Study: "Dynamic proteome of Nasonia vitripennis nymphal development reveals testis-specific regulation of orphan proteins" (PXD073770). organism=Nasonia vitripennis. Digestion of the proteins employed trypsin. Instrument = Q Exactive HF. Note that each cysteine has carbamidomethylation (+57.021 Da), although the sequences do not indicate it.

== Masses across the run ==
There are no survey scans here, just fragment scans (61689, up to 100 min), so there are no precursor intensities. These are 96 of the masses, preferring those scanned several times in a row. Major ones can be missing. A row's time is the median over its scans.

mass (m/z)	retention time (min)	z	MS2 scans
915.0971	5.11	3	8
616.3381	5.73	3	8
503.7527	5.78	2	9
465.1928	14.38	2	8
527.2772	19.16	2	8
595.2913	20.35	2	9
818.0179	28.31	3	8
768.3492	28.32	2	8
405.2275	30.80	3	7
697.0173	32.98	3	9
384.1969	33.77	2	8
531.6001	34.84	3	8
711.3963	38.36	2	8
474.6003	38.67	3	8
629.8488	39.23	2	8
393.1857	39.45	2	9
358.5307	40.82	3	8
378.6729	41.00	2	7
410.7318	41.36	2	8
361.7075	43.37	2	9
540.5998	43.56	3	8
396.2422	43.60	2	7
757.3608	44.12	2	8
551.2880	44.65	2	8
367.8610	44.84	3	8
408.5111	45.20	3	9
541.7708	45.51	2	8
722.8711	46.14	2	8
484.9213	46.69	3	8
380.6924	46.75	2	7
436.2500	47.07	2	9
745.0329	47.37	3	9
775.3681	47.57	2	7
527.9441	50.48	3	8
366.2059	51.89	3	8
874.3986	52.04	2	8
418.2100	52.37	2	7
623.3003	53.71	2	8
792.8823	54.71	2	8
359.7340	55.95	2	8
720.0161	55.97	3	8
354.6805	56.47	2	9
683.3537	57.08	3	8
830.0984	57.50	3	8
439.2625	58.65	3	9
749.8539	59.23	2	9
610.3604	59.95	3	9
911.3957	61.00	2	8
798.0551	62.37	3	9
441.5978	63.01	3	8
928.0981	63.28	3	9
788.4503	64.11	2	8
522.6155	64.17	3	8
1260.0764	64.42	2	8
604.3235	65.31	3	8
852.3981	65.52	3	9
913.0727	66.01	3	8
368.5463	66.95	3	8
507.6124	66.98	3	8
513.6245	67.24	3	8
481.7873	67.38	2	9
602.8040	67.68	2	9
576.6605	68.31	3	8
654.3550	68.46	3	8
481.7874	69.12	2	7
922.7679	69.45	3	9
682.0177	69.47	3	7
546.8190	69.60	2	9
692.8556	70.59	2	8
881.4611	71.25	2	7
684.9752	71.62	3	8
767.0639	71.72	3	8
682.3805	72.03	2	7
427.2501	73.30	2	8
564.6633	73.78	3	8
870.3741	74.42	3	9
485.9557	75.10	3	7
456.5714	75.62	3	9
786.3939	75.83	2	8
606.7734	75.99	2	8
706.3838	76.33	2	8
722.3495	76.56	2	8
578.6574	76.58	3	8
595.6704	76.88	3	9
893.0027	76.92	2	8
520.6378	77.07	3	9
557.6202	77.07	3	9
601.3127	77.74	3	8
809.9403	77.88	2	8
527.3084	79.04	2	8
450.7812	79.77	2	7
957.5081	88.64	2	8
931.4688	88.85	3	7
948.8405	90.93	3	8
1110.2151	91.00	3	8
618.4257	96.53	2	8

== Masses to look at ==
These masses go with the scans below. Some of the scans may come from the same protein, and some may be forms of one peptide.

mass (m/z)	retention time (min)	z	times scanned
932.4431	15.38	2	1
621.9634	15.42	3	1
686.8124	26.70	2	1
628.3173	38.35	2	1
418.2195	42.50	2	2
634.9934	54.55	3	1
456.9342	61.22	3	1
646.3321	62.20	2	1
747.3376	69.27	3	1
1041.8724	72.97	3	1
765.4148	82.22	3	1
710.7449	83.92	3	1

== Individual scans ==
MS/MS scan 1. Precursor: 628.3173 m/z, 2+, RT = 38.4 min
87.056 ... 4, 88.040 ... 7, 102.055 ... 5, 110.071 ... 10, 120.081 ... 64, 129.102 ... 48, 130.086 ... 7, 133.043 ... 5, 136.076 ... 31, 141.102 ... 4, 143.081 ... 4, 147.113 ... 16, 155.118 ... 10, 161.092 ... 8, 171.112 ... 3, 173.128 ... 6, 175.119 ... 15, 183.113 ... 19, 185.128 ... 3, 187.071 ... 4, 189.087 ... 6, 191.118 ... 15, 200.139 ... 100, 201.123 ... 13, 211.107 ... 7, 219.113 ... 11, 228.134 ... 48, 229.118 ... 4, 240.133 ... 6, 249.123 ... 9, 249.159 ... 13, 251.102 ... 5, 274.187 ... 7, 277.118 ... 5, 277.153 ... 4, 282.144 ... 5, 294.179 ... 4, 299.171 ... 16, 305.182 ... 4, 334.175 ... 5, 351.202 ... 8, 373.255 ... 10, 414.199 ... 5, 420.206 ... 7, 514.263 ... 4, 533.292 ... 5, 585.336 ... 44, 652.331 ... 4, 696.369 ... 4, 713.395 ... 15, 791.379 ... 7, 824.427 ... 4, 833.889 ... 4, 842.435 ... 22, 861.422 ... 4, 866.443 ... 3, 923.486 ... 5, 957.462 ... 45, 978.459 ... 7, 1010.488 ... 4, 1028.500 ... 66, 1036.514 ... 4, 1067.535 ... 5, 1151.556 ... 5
Marked peaks: 175.119 -> y(1) +R, 274.187 -> y(2) +V, 373.255 -> y(3) +V, 585.336 -> y(5) +PD, 713.395 -> y(6) +Q, 842.435 -> y(7) +E, 957.462 -> y(8) +D, 1028.500 -> y(9) +A, 228.134 -> b(2) +NL, 299.171 -> b(3) +A, 414.199 -> b(4) +D, 696.369 -> y(6)-NH3, 824.427 -> y(7)-H2O, 1010.488 -> y(9)-H2O, 211.107 -> b(2)-NH3, 282.144 -> b(3)-NH3, 87.056 -> a(1), 200.139 -> a(2), 185.128 -> int(LA), 187.071 -> int(AD), 88.040 -> immonium D, 102.055 -> immonium E
First choice: NLADEQPDVVR (0.99)
Protein: Sulfatase N-terminal domain-containing protein (A0A7M7G7R7)

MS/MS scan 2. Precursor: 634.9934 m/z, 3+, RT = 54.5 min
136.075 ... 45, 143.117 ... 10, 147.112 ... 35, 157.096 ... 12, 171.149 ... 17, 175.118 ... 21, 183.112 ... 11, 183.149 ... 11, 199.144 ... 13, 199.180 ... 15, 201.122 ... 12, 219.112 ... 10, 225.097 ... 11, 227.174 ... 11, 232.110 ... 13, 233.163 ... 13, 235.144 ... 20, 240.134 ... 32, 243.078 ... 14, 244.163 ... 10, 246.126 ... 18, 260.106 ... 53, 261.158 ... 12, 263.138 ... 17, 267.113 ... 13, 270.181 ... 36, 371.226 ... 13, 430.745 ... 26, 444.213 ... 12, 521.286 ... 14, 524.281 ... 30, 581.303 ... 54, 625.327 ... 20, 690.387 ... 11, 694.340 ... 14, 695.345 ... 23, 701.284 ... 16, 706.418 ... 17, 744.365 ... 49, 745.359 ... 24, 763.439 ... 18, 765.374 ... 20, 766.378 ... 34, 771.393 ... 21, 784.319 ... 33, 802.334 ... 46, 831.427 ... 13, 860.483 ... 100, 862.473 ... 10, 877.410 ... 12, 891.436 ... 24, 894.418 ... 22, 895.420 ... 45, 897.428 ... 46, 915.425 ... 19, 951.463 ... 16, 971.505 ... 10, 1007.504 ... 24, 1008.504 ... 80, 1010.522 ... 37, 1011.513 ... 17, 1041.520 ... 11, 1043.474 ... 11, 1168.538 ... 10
Marked peaks: 147.112 -> y(1) +K, 706.418 -> y(6), 763.439 -> y(7) +G, 860.483 -> y(8) +P, 430.745 -> y(8)^2+, 701.284 -> b(6), 802.334 -> b(7) +T, 915.425 -> b(8) +L, 1043.474 -> b(9) +Q, 971.505 -> y(9)-NH3, 784.319 -> b(7)-H2O, 897.428 -> b(8)-H2O, 136.075 -> immonium Y
First choice: SAFHEETLQPGPSVYLK (0.90)
Protein: Down syndrome cell adhesion molecule-like protein Dscam2 (A0A7M7QEL2)
Probable second peptide in the scan: VCLEAGEDFVK, charge 2, m/z 633.81; its peaks: 260.106 -> b(2), 694.340 -> y(6), 765.374 -> y(7), 894.418 -> y(8), 1007.504 -> y(9)

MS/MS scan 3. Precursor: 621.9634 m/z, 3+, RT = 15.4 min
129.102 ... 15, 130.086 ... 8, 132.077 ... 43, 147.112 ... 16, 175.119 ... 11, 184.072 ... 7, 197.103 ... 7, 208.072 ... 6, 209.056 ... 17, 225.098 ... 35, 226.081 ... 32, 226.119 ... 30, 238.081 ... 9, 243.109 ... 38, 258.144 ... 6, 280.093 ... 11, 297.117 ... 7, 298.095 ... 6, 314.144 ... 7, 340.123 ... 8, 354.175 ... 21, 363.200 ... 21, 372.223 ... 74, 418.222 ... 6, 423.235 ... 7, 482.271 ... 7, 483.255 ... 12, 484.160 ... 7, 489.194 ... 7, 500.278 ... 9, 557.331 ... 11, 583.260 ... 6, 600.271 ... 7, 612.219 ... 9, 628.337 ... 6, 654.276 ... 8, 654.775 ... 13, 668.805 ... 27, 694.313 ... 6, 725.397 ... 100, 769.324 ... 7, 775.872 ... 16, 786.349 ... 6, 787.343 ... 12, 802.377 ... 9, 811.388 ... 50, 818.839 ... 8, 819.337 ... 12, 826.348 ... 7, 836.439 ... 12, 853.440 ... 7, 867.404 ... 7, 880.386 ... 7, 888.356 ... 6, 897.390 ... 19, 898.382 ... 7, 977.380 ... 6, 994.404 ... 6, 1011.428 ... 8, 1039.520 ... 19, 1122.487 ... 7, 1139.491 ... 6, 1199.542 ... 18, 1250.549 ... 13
Marked peaks: 147.112 -> y(1) +K, 372.223 -> y(3) +PQ, 500.278 -> y(4) +Q, 628.337 -> y(5) +Q, 725.397 -> y(6) +P, 363.200 -> y(6)^2+, 853.440 -> y(7) +Q, 1039.520 -> y(9) +GE, 1199.542 -> y(10) +C, 600.271 -> y(10)^2+, 668.805 -> y(11)^2+ +H, 775.872 -> y(13)^2+ +TI, 811.388 -> y(14)^2+ +A, 243.109 -> b(2) +NQ, 314.144 -> b(3) +A, 1011.428 -> b(9), 1139.491 -> b(10) +Q, 129.102 -> y(1)-H2O, 130.086 -> y(1)-NH3, 258.144 -> y(2)-NH3, 482.271 -> y(4)-H2O, 483.255 -> y(4)-NH3, 802.377 -> y(14)-H2O^2+, 225.098 -> b(2)-H2O, 226.081 -> b(2)-NH3, 297.117 -> b(3)-NH3, 994.404 -> b(9)-NH3, 786.349 -> b(14)-H2O^2+, 226.119 -> int(QP), 298.095 -> int(HC), 354.175 -> int(QPQ), 423.235 -> int(ATIH), 484.160 -> int(HCGE)
First choice: NQATIHCGEQPQQPQK (0.99)
Protein: Sulfatase N-terminal domain-containing protein (A0A7M7G7R7)

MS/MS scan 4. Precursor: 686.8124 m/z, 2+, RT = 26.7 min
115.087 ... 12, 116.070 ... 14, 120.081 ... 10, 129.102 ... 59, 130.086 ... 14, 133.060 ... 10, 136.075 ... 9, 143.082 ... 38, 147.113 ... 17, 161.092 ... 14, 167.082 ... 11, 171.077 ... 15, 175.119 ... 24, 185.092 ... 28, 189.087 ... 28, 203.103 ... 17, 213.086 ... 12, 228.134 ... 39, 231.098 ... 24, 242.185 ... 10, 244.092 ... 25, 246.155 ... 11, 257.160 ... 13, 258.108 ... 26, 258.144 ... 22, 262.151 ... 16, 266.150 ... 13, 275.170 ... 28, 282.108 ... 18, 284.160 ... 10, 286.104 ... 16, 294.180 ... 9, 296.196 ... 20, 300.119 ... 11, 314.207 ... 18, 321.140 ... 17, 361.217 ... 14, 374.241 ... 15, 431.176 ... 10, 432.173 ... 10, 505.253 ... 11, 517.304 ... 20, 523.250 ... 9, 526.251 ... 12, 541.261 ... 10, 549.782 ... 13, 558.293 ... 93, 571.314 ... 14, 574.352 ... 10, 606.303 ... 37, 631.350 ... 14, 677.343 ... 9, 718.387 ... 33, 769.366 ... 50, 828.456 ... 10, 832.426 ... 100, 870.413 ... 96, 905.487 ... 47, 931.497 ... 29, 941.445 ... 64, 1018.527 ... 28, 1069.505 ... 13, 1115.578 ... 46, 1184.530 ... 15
Marked peaks: 175.119 -> y(1) +R, 246.155 -> y(2) +A, 505.253 -> y(4) +CV, 606.303 -> y(5) +T, 769.366 -> y(6) +Y, 870.413 -> y(7) +T, 941.445 -> y(8) +A, 1069.505 -> y(9) +Q, 1184.530 -> y(10) +D, 189.087 -> b(2) +ST, 432.173 -> b(4) +DQ, 526.251 -> y(9)-H2O^2+, 171.077 -> b(2)-H2O, 286.104 -> b(3)-H2O, 161.092 -> a(2), 136.075 -> immonium Y
First choice: STDQATYTCVAR (0.99)
Protein: Down syndrome cell adhesion molecule-like protein Dscam2 (A0A7M7QEL2)
Probable second peptide in the scan: AADPSVNSNGVVSR, charge 2, m/z 686.85; its peaks: 143.082 -> b(2), 258.108 -> b(3), 262.151 -> y(2), 361.217 -> y(3), 541.261 -> b(6), 631.350 -> y(6), 718.387 -> y(7), 832.426 -> y(8), 931.497 -> y(9), 1018.527 -> y(10), 1115.578 -> y(11)

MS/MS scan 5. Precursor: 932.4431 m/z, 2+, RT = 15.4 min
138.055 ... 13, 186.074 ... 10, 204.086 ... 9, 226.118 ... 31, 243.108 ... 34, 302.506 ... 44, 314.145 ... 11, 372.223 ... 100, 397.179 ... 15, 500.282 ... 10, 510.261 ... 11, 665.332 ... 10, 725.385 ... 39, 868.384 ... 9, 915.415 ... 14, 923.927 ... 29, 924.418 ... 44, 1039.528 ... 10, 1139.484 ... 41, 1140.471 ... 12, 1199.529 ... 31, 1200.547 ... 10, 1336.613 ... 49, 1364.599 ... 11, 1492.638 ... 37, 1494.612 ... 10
Same neutral mass as scan 3, at another charge and at about the same time. Shared peaks include that scan's b(2), b(3), b(10), y(3), y(4), y(6), y(9) and y(10).
Marked peaks: 372.223 -> y(3) +PQK, 500.282 -> y(4) +Q, 725.385 -> y(6) +PQ, 1039.528 -> y(9) +GEQ, 1199.529 -> y(10) +C, 1336.613 -> y(11) +H, 243.108 -> b(2) +NQ, 314.145 -> b(3) +A, 665.332 -> b(6) +TIH, 1139.484 -> b(10), 1364.599 -> b(12) +PQ, 1492.638 -> b(13) +Q, 397.179 -> b(4)-H2O, 510.261 -> b(5)-H2O, 923.927 -> precursor-NH3^2+, 226.118 -> int(QP)
First choice: NQATIHCGEQPQQPQK (0.99)
Protein: Sulfatase N-terminal domain-containing protein (A0A7M7G7R7)

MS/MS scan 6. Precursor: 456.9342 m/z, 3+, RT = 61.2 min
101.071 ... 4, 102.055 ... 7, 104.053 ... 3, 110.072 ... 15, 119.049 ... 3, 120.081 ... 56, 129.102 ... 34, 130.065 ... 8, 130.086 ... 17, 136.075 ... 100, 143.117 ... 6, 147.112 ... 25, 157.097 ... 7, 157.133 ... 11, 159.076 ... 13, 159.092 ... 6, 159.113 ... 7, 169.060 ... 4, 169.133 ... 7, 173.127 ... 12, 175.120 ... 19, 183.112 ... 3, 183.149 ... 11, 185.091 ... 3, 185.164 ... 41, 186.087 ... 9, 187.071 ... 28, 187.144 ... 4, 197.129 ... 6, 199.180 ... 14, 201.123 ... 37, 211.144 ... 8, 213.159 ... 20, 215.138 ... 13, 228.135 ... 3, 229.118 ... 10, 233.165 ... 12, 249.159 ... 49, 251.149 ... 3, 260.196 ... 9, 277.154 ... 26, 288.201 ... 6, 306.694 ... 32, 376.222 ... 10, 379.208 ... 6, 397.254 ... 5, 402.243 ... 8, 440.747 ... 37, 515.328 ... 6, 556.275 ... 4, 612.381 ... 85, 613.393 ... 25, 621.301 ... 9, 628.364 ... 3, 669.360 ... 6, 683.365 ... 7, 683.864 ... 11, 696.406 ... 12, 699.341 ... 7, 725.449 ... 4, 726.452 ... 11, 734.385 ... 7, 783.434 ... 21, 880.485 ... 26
Marked peaks: 147.112 -> y(1) +K, 260.196 -> y(2) +I, 397.254 -> y(3) +H, 696.406 -> y(6) +GEL, 783.434 -> y(7) +S, 880.485 -> y(8) +P, 440.747 -> y(8)^2+, 277.154 -> b(2) +YL, 376.222 -> b(3) +V, 129.102 -> y(1)-H2O, 130.086 -> y(1)-NH3, 249.159 -> a(2), 621.301 -> int(PSGELH), 102.055 -> immonium E, 110.072 -> immonium H, 136.075 -> immonium Y
First choice: YLVLPSGELHIK (0.99)
Protein: Down syndrome cell adhesion molecule-like protein Dscam2 (A0A7M7QEL2)

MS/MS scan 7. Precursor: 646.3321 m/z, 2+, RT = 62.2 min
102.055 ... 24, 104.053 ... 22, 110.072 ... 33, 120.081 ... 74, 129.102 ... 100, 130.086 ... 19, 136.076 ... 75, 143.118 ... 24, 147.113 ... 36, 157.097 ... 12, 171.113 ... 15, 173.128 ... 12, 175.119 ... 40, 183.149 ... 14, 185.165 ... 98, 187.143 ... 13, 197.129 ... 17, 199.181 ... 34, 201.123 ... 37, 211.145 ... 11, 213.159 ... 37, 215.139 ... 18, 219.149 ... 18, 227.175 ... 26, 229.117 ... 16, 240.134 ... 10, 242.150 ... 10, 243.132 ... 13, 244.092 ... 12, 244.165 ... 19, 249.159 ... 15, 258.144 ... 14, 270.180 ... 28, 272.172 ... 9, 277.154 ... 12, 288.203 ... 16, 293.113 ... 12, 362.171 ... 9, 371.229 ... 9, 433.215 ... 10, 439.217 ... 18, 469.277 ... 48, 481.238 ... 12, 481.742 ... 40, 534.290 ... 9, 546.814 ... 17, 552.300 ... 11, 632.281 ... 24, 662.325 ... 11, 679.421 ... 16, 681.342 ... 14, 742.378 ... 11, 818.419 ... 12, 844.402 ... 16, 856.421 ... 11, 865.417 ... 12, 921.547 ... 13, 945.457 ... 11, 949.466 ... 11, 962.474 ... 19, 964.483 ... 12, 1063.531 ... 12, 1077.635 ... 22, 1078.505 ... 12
Marked peaks: -
First choice: unassigned

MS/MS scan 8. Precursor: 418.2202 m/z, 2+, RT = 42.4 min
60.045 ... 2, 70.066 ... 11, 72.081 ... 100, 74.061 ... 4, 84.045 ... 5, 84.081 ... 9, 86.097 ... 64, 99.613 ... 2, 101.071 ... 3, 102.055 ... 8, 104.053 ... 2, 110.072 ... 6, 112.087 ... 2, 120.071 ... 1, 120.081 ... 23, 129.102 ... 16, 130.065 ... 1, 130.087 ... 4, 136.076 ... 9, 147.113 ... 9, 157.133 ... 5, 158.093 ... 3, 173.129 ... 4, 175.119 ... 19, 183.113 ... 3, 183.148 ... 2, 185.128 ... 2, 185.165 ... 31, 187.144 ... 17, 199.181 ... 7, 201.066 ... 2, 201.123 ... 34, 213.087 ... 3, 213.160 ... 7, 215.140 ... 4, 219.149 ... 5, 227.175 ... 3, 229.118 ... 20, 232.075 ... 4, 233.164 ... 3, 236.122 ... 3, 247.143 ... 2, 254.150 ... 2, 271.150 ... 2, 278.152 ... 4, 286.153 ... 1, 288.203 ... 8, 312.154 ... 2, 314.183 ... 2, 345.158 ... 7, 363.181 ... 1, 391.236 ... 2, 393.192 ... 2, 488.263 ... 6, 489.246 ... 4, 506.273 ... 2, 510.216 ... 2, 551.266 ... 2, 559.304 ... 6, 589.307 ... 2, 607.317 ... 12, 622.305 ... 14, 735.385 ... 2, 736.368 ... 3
Marked peaks: 175.119 -> y(1) +R, 288.203 -> y(2) +L, 607.317 -> y(5) +SMT, 736.368 -> y(6) +E, 229.118 -> b(2) +VE, 158.093 -> y(1)-NH3, 589.307 -> y(5)-H2O, 201.123 -> a(2), 187.144 -> int(TL-CO), 215.140 -> int(TL), 60.045 -> immonium S, 72.081 -> immonium V, 74.061 -> immonium T, 84.045 -> immonium E-H2O, 86.097 -> immonium L/I, 102.055 -> immonium E, 104.053 -> immonium M, 112.087 -> immonium R-NH3
First choice: VESMTLR (0.65)
Protein: Titin (A0A7M7QN63), if the peptide is right
Probable second peptide in the scan: VLACLMK, charge 2, m/z 417.73; its peaks: 147.113 -> y(1), 213.160 -> b(2), 278.152 -> y(2), 391.236 -> y(3), 551.266 -> y(4), 622.305 -> y(5), 735.385 -> y(6)

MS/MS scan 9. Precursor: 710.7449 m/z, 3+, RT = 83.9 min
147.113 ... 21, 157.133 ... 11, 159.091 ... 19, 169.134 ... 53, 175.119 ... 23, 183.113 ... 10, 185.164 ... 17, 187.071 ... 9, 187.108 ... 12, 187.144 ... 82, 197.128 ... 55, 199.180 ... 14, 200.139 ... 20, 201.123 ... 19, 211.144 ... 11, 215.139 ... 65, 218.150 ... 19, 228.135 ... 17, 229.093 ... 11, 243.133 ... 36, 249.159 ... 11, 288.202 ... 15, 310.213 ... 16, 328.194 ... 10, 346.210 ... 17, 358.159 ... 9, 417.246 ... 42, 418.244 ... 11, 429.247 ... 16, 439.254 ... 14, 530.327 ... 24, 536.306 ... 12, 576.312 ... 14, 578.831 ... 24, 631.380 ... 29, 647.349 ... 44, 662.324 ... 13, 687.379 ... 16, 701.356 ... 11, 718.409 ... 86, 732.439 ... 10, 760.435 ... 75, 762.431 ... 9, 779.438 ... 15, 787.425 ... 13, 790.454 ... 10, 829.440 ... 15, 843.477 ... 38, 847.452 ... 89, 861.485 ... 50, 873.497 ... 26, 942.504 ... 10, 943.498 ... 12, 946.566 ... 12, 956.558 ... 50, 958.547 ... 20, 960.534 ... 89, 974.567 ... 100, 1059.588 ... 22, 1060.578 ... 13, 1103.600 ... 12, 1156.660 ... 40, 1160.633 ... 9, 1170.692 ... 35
Marked peaks: 147.113 -> y(1) +K, 218.150 -> y(2) +A, 346.210 -> y(3) +Q, 417.246 -> y(4) +A, 530.327 -> y(5) +L, 631.380 -> y(6) +T, 718.409 -> y(7) +S, 847.452 -> y(8) +E, 960.534 -> y(9) +L, 1156.660 -> y(11) +PV, 578.831 -> y(11)^2+, 958.547 -> y(18)^2+, 215.139 -> b(2) +TI, 790.454 -> b(7), 861.485 -> b(8) +A, 974.567 -> b(9) +L, 536.306 -> b(10)^2+ +P, 1170.692 -> b(11) +V, 200.139 -> y(2)-H2O, 201.123 -> y(2)-NH3, 829.440 -> y(8)-H2O, 943.498 -> y(9)-NH3, 197.128 -> b(2)-H2O, 843.477 -> b(8)-H2O, 956.558 -> b(9)-H2O, 187.144 -> a(2), 946.566 -> a(9), 187.071 -> int(DA), 211.144 -> int(IP), 243.133 -> int(LE), 310.213 -> int(LPV), 439.254 -> int(PVLE), 576.312 -> int(PLHLD), 647.349 -> int(PLHLDA)
First choice: TIPLHLDALPVLESTLAQAK (0.99)
Protein: [histone H3]-trimethyl-L-lysine(4) demethylase (A0A7M7G4J3)

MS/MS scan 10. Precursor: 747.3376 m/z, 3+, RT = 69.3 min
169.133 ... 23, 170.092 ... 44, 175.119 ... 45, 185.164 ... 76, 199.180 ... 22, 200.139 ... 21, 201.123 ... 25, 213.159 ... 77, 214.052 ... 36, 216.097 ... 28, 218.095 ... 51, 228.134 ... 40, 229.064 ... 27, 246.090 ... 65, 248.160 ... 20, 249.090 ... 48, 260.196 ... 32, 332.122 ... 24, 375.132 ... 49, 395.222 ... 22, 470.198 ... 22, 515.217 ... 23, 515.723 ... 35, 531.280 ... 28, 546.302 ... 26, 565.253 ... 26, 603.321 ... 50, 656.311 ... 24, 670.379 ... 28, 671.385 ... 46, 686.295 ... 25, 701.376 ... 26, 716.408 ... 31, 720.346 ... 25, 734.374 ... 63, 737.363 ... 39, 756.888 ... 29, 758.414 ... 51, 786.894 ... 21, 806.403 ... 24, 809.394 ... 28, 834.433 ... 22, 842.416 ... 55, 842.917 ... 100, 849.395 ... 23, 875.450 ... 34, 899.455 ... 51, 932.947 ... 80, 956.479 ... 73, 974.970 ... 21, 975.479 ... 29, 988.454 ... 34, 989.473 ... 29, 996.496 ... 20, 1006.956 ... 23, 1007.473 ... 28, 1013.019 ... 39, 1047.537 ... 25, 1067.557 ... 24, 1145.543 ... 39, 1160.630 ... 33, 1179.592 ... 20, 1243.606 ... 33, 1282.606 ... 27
Marked peaks: 248.160 -> y(2) +TK, 1145.543 -> y(10), 1282.606 -> y(11) +H, 932.947 -> y(16)^2+, 246.090 -> b(2) +NM, 375.132 -> b(3) +E, 988.454 -> y(17)-H2O^2+, 229.064 -> b(2)-NH3, 218.095 -> a(2)
First choice: NMEPAWDLHGQYSTDVFTK as its M+1 isotope (0.85)
Protein: Sulfatase N-terminal domain-containing protein (A0A7M7G7R7)

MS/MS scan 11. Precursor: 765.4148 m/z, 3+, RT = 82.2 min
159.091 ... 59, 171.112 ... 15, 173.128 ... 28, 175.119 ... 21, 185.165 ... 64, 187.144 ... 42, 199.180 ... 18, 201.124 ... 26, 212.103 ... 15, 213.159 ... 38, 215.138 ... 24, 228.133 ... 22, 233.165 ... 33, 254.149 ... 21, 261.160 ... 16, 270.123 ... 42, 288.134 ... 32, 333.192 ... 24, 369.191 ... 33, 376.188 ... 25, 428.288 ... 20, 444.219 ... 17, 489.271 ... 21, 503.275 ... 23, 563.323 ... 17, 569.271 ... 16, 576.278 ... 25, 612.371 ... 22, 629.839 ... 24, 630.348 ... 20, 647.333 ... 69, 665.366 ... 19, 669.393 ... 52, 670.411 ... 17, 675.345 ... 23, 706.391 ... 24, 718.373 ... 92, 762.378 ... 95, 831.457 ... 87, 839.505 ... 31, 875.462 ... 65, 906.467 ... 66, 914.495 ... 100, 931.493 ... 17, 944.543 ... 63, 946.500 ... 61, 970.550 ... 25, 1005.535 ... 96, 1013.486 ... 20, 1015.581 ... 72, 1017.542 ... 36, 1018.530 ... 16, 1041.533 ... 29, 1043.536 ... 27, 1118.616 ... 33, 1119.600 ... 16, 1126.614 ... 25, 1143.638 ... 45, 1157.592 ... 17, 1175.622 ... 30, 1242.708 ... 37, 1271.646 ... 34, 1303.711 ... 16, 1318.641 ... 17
Marked peaks: 333.192 -> y(2) +WK, 576.278 -> y(4) +DQ, 675.345 -> y(5) +V, 762.378 -> y(6) +S, 875.462 -> y(7) +I, 946.500 -> y(8) +A, 1017.542 -> y(9) +A, 906.467 -> b(8), 1005.535 -> b(9) +V, 503.275 -> b(9)^2+, 1118.616 -> b(10) +L, 444.219 -> y(3)-NH3, 1157.592 -> y(11)-H2O, 629.839 -> b(12)-H2O^2+, 665.366 -> b(13)-H2O^2+, 159.091 -> immonium W
First choice: VVLHNIDDVLGTAAISVDQWK as its M+1 isotope (0.99)
Protein: Sulfatase N-terminal domain-containing protein (A0A7M7G7R7)

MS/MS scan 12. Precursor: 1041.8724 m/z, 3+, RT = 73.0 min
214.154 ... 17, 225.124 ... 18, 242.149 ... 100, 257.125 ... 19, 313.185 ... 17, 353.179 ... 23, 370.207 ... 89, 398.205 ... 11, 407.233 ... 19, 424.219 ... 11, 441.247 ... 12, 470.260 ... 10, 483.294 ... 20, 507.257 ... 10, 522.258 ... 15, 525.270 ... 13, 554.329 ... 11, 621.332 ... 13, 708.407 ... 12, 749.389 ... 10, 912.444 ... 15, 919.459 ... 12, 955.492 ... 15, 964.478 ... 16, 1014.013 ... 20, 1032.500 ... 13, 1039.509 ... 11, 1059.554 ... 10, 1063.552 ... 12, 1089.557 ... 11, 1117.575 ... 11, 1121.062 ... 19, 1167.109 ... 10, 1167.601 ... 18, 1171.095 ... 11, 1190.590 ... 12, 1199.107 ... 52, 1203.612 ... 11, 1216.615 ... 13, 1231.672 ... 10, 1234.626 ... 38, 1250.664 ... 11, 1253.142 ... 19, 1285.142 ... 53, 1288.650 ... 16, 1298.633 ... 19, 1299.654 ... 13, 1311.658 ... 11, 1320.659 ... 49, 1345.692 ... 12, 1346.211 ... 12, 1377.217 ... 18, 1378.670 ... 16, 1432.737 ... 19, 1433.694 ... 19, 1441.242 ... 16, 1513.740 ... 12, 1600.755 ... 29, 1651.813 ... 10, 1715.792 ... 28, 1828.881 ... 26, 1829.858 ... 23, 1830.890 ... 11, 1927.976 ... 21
Marked peaks: -
First choice: unassigned

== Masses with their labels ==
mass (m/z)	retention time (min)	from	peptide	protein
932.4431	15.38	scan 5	NQATIHCGEQPQQPQK	Sulfatase N-terminal domain-containing protein (A0A7M7G7R7)
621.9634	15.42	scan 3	NQATIHCGEQPQQPQK	Sulfatase N-terminal domain-containing protein (A0A7M7G7R7)
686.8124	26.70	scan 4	STDQATYTCVAR	Down syndrome cell adhesion molecule-like protein Dscam2 (A0A7M7QEL2)
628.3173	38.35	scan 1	NLADEQPDVVR	Sulfatase N-terminal domain-containing protein (A0A7M7G7R7)
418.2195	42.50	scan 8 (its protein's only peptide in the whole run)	VESMTLR (uncertain)	Titin (A0A7M7QN63), if the peptide is right (rests on one peptide)
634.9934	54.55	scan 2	SAFHEETLQPGPSVYLK	Down syndrome cell adhesion molecule-like protein Dscam2 (A0A7M7QEL2)
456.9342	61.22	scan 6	YLVLPSGELHIK	Down syndrome cell adhesion molecule-like protein Dscam2 (A0A7M7QEL2)
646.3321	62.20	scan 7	no label	-
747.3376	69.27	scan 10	NMEPAWDLHGQYSTDVFTK as its M+1 isotope	Sulfatase N-terminal domain-containing protein (A0A7M7G7R7)
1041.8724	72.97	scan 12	no label	-
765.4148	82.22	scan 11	VVLHNIDDVLGTAAISVDQWK as its M+1 isotope	Sulfatase N-terminal domain-containing protein (A0A7M7G7R7)
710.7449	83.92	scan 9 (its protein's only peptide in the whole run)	TIPLHLDALPVLESTLAQAK	[histone H3]-trimethyl-L-lysine(4) demethylase (A0A7M7G4J3) (rests on one peptide)

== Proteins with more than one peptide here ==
- Scans 1, 3, 5, 10 and 11: 4 peptides of Sulfatase N-terminal domain-containing protein (A0A7M7G7R7). These scans cover residues 177-195, 376-396, 452-467 and 489-499 of its 545 residues.
- Scans 2, 4 and 6: 3 peptides of Down syndrome cell adhesion molecule-like protein Dscam2 (A0A7M7QEL2). These scans cover residues 195-206, 438-454 and 593-604 of its 2017 residues.